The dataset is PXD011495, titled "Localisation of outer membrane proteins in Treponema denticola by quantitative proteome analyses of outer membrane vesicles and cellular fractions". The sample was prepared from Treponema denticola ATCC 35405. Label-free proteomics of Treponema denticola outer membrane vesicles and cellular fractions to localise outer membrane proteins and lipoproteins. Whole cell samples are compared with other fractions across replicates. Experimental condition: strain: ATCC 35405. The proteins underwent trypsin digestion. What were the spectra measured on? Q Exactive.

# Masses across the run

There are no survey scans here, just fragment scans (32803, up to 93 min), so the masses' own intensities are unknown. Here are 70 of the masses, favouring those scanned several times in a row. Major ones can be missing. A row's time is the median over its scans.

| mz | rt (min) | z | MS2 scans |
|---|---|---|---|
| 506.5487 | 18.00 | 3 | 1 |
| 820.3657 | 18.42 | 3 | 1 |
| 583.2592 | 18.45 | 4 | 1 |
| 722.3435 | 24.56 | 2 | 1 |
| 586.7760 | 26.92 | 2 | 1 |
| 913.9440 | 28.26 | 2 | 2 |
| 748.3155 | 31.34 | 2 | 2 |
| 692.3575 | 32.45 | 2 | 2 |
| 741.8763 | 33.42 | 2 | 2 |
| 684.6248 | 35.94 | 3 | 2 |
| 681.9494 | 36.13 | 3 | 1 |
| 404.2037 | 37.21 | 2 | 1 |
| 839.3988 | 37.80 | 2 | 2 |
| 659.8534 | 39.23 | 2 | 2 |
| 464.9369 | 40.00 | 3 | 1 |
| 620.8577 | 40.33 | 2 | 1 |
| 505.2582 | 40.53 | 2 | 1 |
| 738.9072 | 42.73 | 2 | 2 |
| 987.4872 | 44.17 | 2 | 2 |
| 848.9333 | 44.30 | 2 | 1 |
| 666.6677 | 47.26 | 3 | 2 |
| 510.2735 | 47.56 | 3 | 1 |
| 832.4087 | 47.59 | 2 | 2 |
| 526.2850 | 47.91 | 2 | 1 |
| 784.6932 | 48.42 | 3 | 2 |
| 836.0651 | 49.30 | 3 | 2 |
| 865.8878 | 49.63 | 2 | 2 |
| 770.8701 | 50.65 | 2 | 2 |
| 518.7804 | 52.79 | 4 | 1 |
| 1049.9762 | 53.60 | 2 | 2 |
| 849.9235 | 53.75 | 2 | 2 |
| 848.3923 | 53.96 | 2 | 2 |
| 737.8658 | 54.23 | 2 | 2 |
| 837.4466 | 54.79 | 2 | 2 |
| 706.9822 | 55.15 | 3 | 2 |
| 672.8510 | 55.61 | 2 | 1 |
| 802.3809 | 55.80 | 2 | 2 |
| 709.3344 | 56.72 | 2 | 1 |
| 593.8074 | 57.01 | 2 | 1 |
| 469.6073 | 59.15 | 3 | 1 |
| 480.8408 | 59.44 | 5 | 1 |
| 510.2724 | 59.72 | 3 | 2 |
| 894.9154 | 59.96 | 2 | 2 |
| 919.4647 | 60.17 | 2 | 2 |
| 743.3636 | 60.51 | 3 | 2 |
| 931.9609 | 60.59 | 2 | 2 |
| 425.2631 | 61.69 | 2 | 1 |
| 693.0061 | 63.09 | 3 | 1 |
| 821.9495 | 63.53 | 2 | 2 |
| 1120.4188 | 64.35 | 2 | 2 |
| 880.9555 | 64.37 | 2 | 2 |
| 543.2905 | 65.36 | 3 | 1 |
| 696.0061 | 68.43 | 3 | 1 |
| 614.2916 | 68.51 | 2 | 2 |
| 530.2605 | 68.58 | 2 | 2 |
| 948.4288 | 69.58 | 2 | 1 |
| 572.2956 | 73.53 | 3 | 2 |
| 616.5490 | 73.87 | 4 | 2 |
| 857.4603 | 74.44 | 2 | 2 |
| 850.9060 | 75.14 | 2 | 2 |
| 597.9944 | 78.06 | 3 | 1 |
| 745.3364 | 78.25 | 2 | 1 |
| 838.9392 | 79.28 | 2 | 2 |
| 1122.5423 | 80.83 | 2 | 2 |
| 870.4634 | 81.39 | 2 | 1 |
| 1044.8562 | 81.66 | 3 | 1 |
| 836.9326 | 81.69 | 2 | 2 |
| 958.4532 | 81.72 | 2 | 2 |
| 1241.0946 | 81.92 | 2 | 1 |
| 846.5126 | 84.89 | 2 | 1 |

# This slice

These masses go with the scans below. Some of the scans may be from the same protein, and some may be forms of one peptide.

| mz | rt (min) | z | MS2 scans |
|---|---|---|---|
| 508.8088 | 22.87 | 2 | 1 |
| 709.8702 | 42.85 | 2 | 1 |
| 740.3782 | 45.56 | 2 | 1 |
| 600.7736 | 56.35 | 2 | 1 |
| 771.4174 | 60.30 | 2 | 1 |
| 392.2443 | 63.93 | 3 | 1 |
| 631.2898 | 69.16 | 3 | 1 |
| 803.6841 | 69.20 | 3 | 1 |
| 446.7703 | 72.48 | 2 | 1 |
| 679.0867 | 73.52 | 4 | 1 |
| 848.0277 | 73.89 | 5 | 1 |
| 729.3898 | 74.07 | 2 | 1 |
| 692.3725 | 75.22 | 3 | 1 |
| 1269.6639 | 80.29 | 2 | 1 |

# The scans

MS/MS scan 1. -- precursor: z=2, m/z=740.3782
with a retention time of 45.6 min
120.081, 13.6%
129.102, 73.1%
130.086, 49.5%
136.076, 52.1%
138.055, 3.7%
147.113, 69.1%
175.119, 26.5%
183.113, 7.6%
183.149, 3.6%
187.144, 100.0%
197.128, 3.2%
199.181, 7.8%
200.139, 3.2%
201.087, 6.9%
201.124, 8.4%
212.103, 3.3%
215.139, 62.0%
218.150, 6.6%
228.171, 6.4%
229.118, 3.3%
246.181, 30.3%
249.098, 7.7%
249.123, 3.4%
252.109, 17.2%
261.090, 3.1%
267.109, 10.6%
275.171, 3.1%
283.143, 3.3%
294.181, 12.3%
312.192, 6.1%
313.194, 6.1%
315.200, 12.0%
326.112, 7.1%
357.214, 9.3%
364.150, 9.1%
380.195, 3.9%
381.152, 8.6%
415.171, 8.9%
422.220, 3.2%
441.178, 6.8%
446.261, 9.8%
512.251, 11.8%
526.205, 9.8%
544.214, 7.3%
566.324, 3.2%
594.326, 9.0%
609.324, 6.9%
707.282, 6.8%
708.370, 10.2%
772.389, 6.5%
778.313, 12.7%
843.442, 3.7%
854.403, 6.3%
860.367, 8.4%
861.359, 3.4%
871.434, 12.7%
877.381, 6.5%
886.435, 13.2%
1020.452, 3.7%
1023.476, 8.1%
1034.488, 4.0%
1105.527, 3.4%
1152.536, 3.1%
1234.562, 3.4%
Rank 1: TLIEHNYYAEVK, very high, 99%
From: Ribonucleoside-diphosphate reductase (nrdA, Q73QV2)
Fragment assignments:
m/z 147.113: y1+
m/z 246.181: y2+
m/z 446.261: y4+
m/z 609.324: y5+
m/z 772.389: y6+
m/z 886.435: y7+
m/z 1023.476: y8+
m/z 512.251: y8++
m/z 1152.536: y9+
m/z 215.139: b2+
m/z 594.326: b5+
m/z 708.370: b6+
m/z 871.434: b7+
m/z 1034.488: b8+
m/z 1105.527: b9+
m/z 1234.562: b10+
m/z 129.102: y1-H2O+
m/z 130.086: y1-NH3+
m/z 228.171: y2-H2O+
m/z 357.214: y3-H2O+
m/z 197.128: b2-H2O+
m/z 854.403: b7-NH3+
m/z 187.144: a2+
m/z 843.442: a7+
m/z 201.087: int AE
m/z 201.124: int EV-CO
m/z 229.118: int EV
m/z 249.098: int EH-H2O
m/z 252.109: int HN
m/z 267.109: int EH
m/z 364.150: int YAE
m/z 380.195: int IEH
m/z 381.152: int EHN
m/z 415.171: int HNY
m/z 441.178: int NYY
m/z 544.214: int EHNY
m/z 136.076: Imm-Y

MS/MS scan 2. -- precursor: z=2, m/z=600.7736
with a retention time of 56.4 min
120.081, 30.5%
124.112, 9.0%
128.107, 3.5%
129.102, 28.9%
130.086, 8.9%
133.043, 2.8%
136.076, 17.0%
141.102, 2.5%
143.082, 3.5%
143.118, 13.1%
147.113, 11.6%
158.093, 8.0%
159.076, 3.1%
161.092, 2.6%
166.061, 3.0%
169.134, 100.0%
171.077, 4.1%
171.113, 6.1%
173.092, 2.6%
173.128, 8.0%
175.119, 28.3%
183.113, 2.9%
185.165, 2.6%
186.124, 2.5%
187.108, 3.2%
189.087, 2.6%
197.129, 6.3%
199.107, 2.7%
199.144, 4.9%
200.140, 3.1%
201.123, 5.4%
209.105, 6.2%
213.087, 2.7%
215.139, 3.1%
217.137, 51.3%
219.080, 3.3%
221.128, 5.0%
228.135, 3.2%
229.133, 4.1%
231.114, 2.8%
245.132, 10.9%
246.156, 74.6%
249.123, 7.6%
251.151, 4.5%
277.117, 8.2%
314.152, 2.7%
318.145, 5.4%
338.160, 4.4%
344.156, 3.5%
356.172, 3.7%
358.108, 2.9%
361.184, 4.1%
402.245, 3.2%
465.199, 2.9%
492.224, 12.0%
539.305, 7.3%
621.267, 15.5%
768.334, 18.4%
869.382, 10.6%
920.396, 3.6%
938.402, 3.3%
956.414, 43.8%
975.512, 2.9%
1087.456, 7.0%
Rank 1: LMSTFEMDAR, very high, 99%
From: Rpn family recombination-promoting nuclease/putative transposase (TDE_2196, Q73KM1)
Fragment assignments:
m/z 175.119: y1+
m/z 246.156: y2+
m/z 361.184: y3+
m/z 492.224: y4+
m/z 621.267: y5+
m/z 768.334: y6+
m/z 869.382: y7+
m/z 956.414: y8+
m/z 1087.456: y9+
m/z 245.132: b2+
m/z 158.093: y1-NH3+
m/z 344.156: y3-NH3+
m/z 938.402: y8-H2O+
m/z 314.152: b3-H2O+
m/z 217.137: a2+
m/z 161.092: int ST-CO
m/z 171.077: int ST-H2O
m/z 189.087: int ST
m/z 219.080: int MS
m/z 221.128: int TF-CO
m/z 231.114: int TF-H2O
m/z 249.123: int TF
m/z 277.117: int FE
m/z 465.199: int STFE
m/z 120.081: Imm-F

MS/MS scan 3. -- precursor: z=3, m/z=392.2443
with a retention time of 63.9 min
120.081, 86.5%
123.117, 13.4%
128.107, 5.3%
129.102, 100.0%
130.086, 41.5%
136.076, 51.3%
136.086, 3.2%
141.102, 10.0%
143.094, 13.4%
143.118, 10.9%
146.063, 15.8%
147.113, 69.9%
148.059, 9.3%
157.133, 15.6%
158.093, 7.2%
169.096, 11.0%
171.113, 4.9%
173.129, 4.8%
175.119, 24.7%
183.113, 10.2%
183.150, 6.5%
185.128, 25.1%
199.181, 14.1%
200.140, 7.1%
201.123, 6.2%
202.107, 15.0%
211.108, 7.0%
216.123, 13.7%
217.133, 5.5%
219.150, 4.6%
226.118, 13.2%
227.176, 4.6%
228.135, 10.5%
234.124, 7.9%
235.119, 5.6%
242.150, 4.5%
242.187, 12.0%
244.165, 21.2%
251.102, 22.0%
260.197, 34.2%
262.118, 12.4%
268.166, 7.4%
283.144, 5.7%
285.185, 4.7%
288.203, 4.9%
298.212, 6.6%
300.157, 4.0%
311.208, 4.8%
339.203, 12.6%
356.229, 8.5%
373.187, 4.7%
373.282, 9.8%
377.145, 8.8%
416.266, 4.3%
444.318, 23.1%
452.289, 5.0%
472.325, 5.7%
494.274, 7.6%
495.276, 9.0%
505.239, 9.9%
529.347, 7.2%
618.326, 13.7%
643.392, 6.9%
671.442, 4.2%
Rank 1: LKNFDIALIK, very high, 99%
From: Rpn family recombination-promoting nuclease/putative transposase (TDE_2196, Q73KM1)
Fragment assignments:
m/z 147.113: y1+
m/z 260.197: y2+
m/z 373.282: y3+
m/z 444.318: y4+
m/z 242.187: b2+
m/z 356.229: b3+
m/z 618.326: b5+
m/z 129.102: y1-H2O+
m/z 130.086: y1-NH3+
m/z 339.203: b3-NH3+
m/z 298.212: int IAL
m/z 300.157: int DIA
m/z 377.145: int NFD
m/z 505.239: int KNFD
m/z 120.081: Imm-F

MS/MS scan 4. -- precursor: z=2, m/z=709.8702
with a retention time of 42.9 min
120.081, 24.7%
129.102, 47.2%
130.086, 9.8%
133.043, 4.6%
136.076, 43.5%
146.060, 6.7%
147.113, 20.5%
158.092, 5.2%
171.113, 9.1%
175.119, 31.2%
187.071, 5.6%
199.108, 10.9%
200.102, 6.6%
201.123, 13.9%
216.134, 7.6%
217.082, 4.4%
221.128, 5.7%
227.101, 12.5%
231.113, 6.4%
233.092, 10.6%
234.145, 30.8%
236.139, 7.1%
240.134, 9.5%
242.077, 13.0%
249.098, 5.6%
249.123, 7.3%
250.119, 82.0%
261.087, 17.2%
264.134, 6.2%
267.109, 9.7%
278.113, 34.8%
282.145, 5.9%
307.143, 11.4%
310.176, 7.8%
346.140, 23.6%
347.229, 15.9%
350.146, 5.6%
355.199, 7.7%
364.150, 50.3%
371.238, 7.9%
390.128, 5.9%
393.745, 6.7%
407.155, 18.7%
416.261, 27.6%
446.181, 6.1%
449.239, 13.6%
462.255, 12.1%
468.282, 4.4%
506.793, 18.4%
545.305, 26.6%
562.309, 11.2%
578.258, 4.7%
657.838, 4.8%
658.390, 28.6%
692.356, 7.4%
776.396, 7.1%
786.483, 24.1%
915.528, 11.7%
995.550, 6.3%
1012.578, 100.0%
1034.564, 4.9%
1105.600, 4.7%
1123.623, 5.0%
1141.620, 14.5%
Rank 1: NYEPEKIEGAIR, very high, 99%
From: Ribonucleoside-diphosphate reductase (nrdA, Q73QV2)
Fragment assignments:
m/z 175.119: y1+
m/z 416.261: y4+
m/z 545.305: y5+
m/z 658.390: y6+
m/z 786.483: y7+
m/z 393.745: y7++
m/z 915.528: y8+
m/z 1012.578: y9+
m/z 506.793: y9++
m/z 1141.620: y10+
m/z 278.113: b2+
m/z 407.155: b3+
m/z 158.092: y1-NH3+
m/z 995.550: y9-NH3+
m/z 562.309: y10-H2O++
m/z 261.087: b2-NH3+
m/z 390.128: b3-NH3+
m/z 250.119: a2+
m/z 187.071: int EG
m/z 199.108: int EP-CO
m/z 227.101: int EP
m/z 355.199: int PEK
m/z 468.282: int PEKI
m/z 136.076: Imm-Y

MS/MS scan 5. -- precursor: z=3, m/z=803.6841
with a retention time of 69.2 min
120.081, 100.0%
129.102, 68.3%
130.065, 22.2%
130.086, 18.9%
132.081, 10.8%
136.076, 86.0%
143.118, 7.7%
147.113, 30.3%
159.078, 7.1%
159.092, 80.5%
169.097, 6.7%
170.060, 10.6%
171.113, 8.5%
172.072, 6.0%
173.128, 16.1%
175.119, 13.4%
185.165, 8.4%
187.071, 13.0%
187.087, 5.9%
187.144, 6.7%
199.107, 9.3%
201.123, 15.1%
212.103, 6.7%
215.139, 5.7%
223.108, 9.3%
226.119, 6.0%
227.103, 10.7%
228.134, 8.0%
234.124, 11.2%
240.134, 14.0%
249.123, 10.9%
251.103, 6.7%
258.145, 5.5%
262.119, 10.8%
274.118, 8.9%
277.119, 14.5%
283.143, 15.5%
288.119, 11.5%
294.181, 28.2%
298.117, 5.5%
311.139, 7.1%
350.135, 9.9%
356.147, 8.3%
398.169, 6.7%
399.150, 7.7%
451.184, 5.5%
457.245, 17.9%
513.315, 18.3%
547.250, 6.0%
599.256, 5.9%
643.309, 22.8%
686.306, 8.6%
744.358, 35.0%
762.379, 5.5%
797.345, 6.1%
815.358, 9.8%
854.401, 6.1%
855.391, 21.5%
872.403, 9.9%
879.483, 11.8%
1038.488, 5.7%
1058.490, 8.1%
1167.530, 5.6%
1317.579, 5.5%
Rank 1: EKGSYSYFEGSDWQTGEYFK with an M+1 precursor, very high, 99%
From: Ribonucleoside-diphosphate reductase (nrdA, Q73QV2)
Fragment assignments:
m/z 147.113: y1+
m/z 294.181: y2+
m/z 457.245: y3+
m/z 643.309: y5+
m/z 744.358: y6+
m/z 1058.490: y8+
m/z 1317.579: y11+
m/z 797.345: y13++
m/z 258.145: b2+
m/z 815.358: b7+
m/z 129.102: y1-H2O+
m/z 130.086: y1-NH3+
m/z 854.401: y7-H2O+
m/z 855.391: y7-NH3+
m/z 240.134: b2-H2O+
m/z 547.250: b5-H2O+
m/z 159.078: int TG
m/z 187.071: int EG
m/z 223.108: int SY-CO
m/z 249.123: int FE-CO
m/z 251.103: int SY
m/z 277.119: int FE
m/z 283.143: int YF-CO
m/z 288.119: int TGE
m/z 311.139: int YF
m/z 350.135: int GEY
m/z 398.169: int SYF
m/z 451.184: int TGEY
m/z 120.081: Imm-F
m/z 136.076: Imm-Y
m/z 159.092: Imm-W

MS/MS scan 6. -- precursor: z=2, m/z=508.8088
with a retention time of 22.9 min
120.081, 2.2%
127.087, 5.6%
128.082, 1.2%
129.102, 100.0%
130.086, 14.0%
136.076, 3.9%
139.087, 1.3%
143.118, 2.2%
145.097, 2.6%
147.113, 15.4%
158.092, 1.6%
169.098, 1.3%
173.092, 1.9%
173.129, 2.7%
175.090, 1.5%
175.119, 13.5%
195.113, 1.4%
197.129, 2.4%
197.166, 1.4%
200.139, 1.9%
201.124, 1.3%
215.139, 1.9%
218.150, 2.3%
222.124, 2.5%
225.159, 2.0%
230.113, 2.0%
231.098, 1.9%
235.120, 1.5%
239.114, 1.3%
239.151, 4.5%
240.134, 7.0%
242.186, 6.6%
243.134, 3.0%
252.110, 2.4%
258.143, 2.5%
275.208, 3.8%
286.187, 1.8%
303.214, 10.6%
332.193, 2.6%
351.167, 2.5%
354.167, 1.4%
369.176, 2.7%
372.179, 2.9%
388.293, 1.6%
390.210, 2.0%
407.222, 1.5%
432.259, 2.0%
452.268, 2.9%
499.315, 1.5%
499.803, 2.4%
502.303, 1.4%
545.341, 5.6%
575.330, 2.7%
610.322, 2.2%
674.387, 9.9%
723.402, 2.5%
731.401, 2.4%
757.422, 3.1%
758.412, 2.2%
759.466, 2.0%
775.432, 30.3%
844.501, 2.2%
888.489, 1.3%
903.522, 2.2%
Rank 1: LKTELEKR, very high, 99%
From: Ribonucleoside-diphosphate reductase (nrdA, Q73QV2)
Fragment assignments:
m/z 175.119: y1+
m/z 303.214: y2+
m/z 432.259: y3+
m/z 545.341: y4+
m/z 674.387: y5+
m/z 775.432: y6+
m/z 903.522: y7+
m/z 452.268: y7++
m/z 242.186: b2+
m/z 158.092: y1-NH3+
m/z 286.187: y2-NH3+
m/z 757.422: y6-H2O+
m/z 758.412: y6-NH3+
m/z 225.159: b2-NH3+
m/z 499.803: precursor-H2O++
m/z 354.167: int ELE-H2O
m/z 372.179: int ELE

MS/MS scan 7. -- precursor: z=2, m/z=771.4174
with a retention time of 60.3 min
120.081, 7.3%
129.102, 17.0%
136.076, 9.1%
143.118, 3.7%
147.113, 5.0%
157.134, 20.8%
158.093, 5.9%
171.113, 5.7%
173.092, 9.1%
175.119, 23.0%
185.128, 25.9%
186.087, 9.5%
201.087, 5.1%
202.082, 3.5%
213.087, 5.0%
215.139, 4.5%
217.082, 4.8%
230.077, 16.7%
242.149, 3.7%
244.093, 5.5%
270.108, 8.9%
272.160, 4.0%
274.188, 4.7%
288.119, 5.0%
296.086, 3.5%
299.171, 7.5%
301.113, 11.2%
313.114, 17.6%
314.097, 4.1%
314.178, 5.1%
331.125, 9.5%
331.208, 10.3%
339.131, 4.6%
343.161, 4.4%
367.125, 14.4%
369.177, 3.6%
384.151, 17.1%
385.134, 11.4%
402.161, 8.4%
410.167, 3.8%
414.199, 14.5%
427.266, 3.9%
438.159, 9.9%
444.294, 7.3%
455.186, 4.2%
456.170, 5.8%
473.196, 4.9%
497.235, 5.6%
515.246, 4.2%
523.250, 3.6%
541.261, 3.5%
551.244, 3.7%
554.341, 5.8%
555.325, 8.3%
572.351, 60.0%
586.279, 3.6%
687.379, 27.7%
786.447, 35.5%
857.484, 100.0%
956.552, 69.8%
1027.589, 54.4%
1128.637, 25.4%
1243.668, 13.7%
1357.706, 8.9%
Rank 1: LANDTAVAVDQLGVR, very high, 99%
From: Ribonucleoside-diphosphate reductase (nrdA, Q73QV2)
Fragment assignments:
m/z 175.119: y1+
m/z 274.188: y2+
m/z 331.208: y3+
m/z 444.294: y4+
m/z 572.351: y5+
m/z 687.379: y6+
m/z 786.447: y7+
m/z 857.484: y8+
m/z 956.552: y9+
m/z 1027.589: y10+
m/z 1128.637: y11+
m/z 1243.668: y12+
m/z 1357.706: y13+
m/z 185.128: b2+
m/z 299.171: b3+
m/z 414.199: b4+
m/z 515.246: b5+
m/z 586.279: b6+
m/z 158.093: y1-NH3+
m/z 314.178: y3-NH3+
m/z 427.266: y4-NH3+
m/z 555.325: y5-NH3+
m/z 497.235: b5-H2O+
m/z 157.134: a2+
m/z 143.118: int AV-CO
m/z 171.113: int AV
m/z 173.092: int TA
m/z 186.087: int AN
m/z 202.082: int ND-CO
m/z 217.082: int DT
m/z 230.077: int ND
m/z 242.149: int QL
m/z 244.093: int DQ
m/z 270.108: int DTA-H2O
m/z 272.160: int TAV
m/z 288.119: int DTA
m/z 301.113: int AND
m/z 313.114: int NDT-H2O
m/z 331.125: int NDT
m/z 343.161: int VDQ
m/z 402.161: int ANDT

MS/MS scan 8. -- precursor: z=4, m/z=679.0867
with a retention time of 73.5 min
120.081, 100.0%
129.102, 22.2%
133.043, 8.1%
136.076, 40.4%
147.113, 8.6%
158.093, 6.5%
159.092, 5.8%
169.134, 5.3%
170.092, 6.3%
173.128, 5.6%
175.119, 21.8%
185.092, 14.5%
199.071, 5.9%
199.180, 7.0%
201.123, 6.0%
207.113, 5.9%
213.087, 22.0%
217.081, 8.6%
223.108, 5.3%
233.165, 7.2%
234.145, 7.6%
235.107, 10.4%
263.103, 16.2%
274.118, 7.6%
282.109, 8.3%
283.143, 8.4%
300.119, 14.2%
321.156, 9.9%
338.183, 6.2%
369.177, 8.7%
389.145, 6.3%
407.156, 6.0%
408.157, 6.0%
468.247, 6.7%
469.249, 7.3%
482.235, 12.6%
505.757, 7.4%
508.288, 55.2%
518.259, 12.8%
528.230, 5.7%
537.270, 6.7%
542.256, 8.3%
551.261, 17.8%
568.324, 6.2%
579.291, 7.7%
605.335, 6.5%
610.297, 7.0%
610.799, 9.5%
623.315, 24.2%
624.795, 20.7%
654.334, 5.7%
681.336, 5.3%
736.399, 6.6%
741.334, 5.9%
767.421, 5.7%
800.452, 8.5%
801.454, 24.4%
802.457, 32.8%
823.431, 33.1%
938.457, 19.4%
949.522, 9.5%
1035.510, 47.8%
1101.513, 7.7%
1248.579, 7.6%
Rank 1: KPYHQLSSC(cam)FIDTVPDSLDGIYR with an M+2 precursor, very high, 99%
From: Ribonucleoside-diphosphate reductase (nrdA, Q73QV2)
Fragment assignments:
m/z 175.119: y1+
m/z 338.183: y2+
m/z 508.288: y4+
m/z 623.315: y5+
m/z 736.399: y6+
m/z 823.431: y7+
m/z 938.457: y8+
m/z 1035.510: y9+
m/z 518.259: y9++
m/z 654.334: b5+
m/z 767.421: b6+
m/z 1101.513: b9+
m/z 551.261: b9++
m/z 1248.579: b10+
m/z 624.795: b10++
m/z 681.336: b11++
m/z 158.093: y1-NH3+
m/z 321.156: y2-NH3+
m/z 542.256: b9-H2O++
m/z 173.128: int LS-CO
m/z 185.092: int PD-CO
m/z 199.071: int DT-H2O
m/z 201.123: int LS
m/z 213.087: int PD
m/z 217.081: int DT
m/z 282.109: int PDS-H2O
m/z 300.119: int PDS
m/z 528.230: int PDSLD
m/z 120.081: Imm-F
m/z 133.043: Imm-C(cam)
m/z 136.076: Imm-Y

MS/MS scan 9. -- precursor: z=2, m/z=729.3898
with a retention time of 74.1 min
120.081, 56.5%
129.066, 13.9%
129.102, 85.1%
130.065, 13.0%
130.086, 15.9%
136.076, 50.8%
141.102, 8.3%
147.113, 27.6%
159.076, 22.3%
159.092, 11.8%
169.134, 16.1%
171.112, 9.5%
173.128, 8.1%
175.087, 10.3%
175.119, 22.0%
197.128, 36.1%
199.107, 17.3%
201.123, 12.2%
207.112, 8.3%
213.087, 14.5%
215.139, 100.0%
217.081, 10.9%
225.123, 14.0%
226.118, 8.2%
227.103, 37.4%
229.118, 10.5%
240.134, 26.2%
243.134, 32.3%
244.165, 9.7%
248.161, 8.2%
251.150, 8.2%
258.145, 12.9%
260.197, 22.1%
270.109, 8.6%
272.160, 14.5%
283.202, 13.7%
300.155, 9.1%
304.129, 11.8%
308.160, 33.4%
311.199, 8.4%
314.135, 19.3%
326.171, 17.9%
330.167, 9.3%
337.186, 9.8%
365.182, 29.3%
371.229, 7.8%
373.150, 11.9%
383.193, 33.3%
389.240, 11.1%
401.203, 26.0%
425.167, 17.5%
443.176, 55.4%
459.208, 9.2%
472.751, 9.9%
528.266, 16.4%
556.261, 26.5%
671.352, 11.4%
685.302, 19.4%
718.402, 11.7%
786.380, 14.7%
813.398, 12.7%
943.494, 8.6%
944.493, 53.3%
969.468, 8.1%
Rank 1: EITGLPESEIEKL, very high, 99%
From: Rpn family recombination-promoting nuclease/putative transposase (TDE_2196, Q73KM1)
Fragment assignments:
m/z 260.197: y2+
m/z 389.240: y3+
m/z 718.402: y6+
m/z 944.493: y8+
m/z 472.751: y8++
m/z 243.134: b2+
m/z 401.203: b4+
m/z 371.229: y3-H2O+
m/z 225.123: b2-H2O+
m/z 326.171: b3-H2O+
m/z 383.193: b4-H2O+
m/z 215.139: a2+
m/z 272.160: int ITG
m/z 314.135: int PES
m/z 330.167: int SEI
m/z 443.176: int PESE
m/z 459.208: int ESEI
m/z 556.261: int PESEI
m/z 685.302: int PESEIE

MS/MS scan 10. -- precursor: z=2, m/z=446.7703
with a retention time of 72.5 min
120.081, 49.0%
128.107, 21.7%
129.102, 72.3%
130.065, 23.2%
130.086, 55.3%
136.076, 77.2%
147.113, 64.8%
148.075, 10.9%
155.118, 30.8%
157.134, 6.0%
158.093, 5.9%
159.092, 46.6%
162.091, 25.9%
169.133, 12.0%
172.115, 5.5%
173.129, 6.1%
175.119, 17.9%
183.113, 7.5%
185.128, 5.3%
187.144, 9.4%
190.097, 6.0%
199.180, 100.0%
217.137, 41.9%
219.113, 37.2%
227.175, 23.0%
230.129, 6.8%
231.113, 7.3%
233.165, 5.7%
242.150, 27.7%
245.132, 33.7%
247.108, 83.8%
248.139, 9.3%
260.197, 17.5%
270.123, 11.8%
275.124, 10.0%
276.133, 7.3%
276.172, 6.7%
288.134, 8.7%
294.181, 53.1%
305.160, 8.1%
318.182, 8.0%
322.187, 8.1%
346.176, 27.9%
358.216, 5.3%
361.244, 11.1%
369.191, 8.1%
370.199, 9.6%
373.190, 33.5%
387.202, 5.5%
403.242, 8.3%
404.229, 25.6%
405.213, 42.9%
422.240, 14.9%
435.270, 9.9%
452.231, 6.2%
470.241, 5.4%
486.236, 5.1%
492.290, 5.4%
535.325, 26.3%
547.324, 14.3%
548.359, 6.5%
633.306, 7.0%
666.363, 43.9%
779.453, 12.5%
Rank 1: LLMLQFK, very high, 99%
From: Ribonucleoside-diphosphate reductase (nrdA, Q73QV2)
Fragment assignments:
m/z 147.113: y1+
m/z 294.181: y2+
m/z 422.240: y3+
m/z 535.325: y4+
m/z 666.363: y5+
m/z 779.453: y6+
m/z 227.175: b2+
m/z 358.216: b3+
m/z 129.102: y1-H2O+
m/z 130.086: y1-NH3+
m/z 276.172: y2-H2O+
m/z 404.229: y3-H2O+
m/z 405.213: y3-NH3+
m/z 199.180: a2+
m/z 373.190: int MLQ
m/z 120.081: Imm-F

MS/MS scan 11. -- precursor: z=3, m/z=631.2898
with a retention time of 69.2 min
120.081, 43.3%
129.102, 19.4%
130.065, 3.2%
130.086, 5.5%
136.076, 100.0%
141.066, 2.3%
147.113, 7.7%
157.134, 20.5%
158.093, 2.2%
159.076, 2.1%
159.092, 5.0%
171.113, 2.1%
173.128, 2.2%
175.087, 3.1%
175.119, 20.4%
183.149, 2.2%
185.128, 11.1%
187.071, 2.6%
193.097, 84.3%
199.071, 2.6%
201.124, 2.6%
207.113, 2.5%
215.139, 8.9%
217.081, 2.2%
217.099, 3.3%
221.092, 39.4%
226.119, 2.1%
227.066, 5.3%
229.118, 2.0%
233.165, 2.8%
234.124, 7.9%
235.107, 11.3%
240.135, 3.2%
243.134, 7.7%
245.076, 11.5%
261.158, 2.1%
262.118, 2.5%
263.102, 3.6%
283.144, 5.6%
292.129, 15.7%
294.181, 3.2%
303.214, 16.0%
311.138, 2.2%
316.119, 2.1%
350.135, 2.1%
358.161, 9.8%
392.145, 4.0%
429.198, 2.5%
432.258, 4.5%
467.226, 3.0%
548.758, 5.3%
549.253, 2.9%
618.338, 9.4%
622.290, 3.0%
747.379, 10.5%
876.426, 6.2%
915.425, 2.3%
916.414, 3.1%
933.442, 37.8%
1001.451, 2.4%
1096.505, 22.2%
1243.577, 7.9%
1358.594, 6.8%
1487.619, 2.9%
Rank 1: GYALEDFYGEEWEKR, very high, 99%
From: Ribonucleoside-diphosphate reductase (nrdA, Q73QV2)
Fragment assignments:
m/z 175.119: y1+
m/z 303.214: y2+
m/z 432.258: y3+
m/z 618.338: y4+
m/z 747.379: y5+
m/z 876.426: y6+
m/z 933.442: y7+
m/z 467.226: y7++
m/z 1096.505: y8+
m/z 548.758: y8++
m/z 1243.577: y9+
m/z 622.290: y9++
m/z 1358.594: y10+
m/z 221.092: b2+
m/z 292.129: b3+
m/z 158.093: y1-NH3+
m/z 915.425: y7-H2O+
m/z 916.414: y7-NH3+
m/z 193.097: a2+
m/z 157.134: int AL-CO
m/z 159.076: int GE-CO
m/z 185.128: int AL
m/z 187.071: int GE
m/z 207.113: int YA-CO
m/z 215.139: int LE-CO
m/z 217.081: int ED-CO
m/z 227.066: int ED-H2O
m/z 235.107: int YA
m/z 243.134: int LE
m/z 245.076: int ED
m/z 263.102: int DF
m/z 283.144: int FY-CO
m/z 311.138: int FY
m/z 350.135: int YGE
m/z 358.161: int LED
m/z 392.145: int EDF
m/z 429.198: int ALED
m/z 120.081: Imm-F
m/z 136.076: Imm-Y
m/z 159.092: Imm-W

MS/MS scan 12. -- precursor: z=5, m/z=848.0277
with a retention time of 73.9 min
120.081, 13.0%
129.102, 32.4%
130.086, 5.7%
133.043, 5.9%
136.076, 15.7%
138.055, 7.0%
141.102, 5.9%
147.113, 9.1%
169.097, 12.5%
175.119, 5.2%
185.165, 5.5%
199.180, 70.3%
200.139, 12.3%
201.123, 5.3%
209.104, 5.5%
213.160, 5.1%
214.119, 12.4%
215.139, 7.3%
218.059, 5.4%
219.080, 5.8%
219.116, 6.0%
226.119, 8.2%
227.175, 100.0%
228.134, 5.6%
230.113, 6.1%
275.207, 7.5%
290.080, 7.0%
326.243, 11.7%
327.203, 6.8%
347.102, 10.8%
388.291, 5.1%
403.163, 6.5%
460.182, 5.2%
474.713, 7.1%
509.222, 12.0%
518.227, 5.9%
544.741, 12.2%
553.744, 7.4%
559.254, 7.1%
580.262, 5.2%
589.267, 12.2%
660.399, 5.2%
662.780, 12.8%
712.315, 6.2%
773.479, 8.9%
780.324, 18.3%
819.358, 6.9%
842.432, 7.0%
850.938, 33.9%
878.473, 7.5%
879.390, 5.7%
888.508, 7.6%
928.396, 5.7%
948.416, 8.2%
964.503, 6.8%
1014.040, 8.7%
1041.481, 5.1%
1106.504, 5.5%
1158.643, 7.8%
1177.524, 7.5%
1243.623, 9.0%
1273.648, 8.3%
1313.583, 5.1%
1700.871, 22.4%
Rank 1: no peptide assigned

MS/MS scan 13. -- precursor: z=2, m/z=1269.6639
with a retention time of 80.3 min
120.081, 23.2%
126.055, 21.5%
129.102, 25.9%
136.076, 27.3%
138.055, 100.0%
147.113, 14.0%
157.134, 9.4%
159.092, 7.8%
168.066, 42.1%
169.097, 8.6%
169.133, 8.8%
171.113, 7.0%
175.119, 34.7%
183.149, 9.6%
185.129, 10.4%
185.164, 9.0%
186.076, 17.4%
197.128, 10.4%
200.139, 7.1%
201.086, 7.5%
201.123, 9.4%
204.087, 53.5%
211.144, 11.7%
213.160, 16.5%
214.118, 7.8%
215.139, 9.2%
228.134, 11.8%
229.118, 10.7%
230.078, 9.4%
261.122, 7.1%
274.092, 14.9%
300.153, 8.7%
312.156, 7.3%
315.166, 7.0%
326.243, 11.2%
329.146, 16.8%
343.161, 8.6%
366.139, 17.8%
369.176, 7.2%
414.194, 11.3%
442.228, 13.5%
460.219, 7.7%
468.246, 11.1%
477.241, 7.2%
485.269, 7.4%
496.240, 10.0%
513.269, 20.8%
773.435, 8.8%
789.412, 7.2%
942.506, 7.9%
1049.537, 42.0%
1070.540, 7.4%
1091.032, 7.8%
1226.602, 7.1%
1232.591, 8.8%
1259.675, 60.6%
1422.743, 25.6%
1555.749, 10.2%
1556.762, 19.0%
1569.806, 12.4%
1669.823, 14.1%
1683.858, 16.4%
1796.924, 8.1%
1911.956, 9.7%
Rank 1: ALDNVIDLNFYPIPYAQITNSR with an M+1 precursor, high, 90%
From: Ribonucleoside-diphosphate reductase (nrdA, Q73QV2)
Fragment assignments:
m/z 175.119: y1+
m/z 477.241: y4+
m/z 789.412: y7+
m/z 1049.537: y9+
m/z 1259.675: y11+
m/z 1422.743: y12+
m/z 1569.806: y13+
m/z 1683.858: y14+
m/z 1796.924: y15+
m/z 1911.956: y16+
m/z 185.129: b2+
m/z 300.153: b3+
m/z 414.194: b4+
m/z 513.269: b5+
m/z 460.219: y4-NH3+
m/z 496.240: b5-NH3+
m/z 157.134: a2+
m/z 485.269: a5+
m/z 329.146: int DNV
m/z 343.161: int LDN
m/z 442.228: int LDNV
m/z 120.081: Imm-F
m/z 136.076: Imm-Y

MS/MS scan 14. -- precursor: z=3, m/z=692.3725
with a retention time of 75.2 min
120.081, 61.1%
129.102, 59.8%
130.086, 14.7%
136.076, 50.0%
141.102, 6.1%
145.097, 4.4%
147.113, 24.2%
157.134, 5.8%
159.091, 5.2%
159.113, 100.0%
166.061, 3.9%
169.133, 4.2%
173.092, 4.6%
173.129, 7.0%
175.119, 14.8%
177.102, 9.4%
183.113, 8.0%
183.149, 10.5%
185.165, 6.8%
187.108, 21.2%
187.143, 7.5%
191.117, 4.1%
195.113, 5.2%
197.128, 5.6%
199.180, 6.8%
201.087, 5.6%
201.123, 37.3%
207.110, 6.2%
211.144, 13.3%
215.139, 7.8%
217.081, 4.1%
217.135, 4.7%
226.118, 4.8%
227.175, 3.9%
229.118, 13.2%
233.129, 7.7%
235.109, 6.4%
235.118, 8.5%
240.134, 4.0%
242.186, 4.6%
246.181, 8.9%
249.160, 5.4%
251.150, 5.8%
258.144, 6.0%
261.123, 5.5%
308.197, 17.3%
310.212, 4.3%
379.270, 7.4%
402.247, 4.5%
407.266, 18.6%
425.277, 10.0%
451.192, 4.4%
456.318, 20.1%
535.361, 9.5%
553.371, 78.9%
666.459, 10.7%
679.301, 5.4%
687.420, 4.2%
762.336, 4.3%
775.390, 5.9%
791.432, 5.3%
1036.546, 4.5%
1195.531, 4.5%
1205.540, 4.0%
Rank 1: SVENSPHTDLDTIIPPLVK, high, 90%
From: Ribonucleoside-diphosphate reductase (nrdA, Q73QV2)
Fragment assignments:
m/z 147.113: y1+
m/z 246.181: y2+
m/z 456.318: y4+
m/z 553.371: y5+
m/z 666.459: y6+
m/z 187.108: b2+
m/z 1195.531: b11+
m/z 129.102: y1-H2O+
m/z 130.086: y1-NH3+
m/z 159.113: a2+
m/z 308.197: int IPP
m/z 310.212: int PLV
m/z 407.266: int PPLV
m/z 425.277: int TIIP
m/z 451.192: int PHTD
m/z 679.301: int PHTDLD

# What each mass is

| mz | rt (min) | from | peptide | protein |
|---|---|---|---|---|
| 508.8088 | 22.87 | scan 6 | LKTELEKR | nrdA |
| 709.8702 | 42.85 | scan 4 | NYEPEKIEGAIR | nrdA |
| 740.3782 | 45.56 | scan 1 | TLIEHNYYAEVK | nrdA |
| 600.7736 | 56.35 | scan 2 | LMSTFEMDAR | Rpn family recombination-promoting nuclease/putative transposase (Q73KM1) |
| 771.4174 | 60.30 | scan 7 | LANDTAVAVDQLGVR | nrdA |
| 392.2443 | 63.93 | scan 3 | LKNFDIALIK | Rpn family recombination-promoting nuclease/putative transposase (Q73KM1) |
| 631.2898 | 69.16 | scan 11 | GYALEDFYGEEWEKR | nrdA |
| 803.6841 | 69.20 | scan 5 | EKGSYSYFEGSDWQTGEYFK with an M+1 precursor | nrdA |
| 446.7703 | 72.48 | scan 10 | LLMLQFK | nrdA |
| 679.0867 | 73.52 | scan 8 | KPYHQLSSC(cam)FIDTVPDSLDGIYR with an M+2 precursor | nrdA |
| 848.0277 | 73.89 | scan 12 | no label | - |
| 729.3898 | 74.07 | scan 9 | EITGLPESEIEKL | Rpn family recombination-promoting nuclease/putative transposase (Q73KM1) |
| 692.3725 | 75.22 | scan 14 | SVENSPHTDLDTIIPPLVK | nrdA |
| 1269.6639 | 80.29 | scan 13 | ALDNVIDLNFYPIPYAQITNSR with an M+1 precursor | nrdA |

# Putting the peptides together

- Scans 1, 4, 5, 6, 7, 8, 10, 11, 13 and 14: 10 peptides of Ribonucleoside-diphosphate reductase (nrdA, Q73QV2). These scans cover residues 12-23, 28-46, 74-85, 177-183, 186-193, 311-333, 378-392, 462-476, 602-623 and 675-694 of its 845 residues.
- Scans 2, 3 and 9: 3 peptides of Rpn family recombination-promoting nuclease/putative transposase (TDE_2196, Q73KM1). These scans cover residues 206-215 and 232-254 of its 254 residues.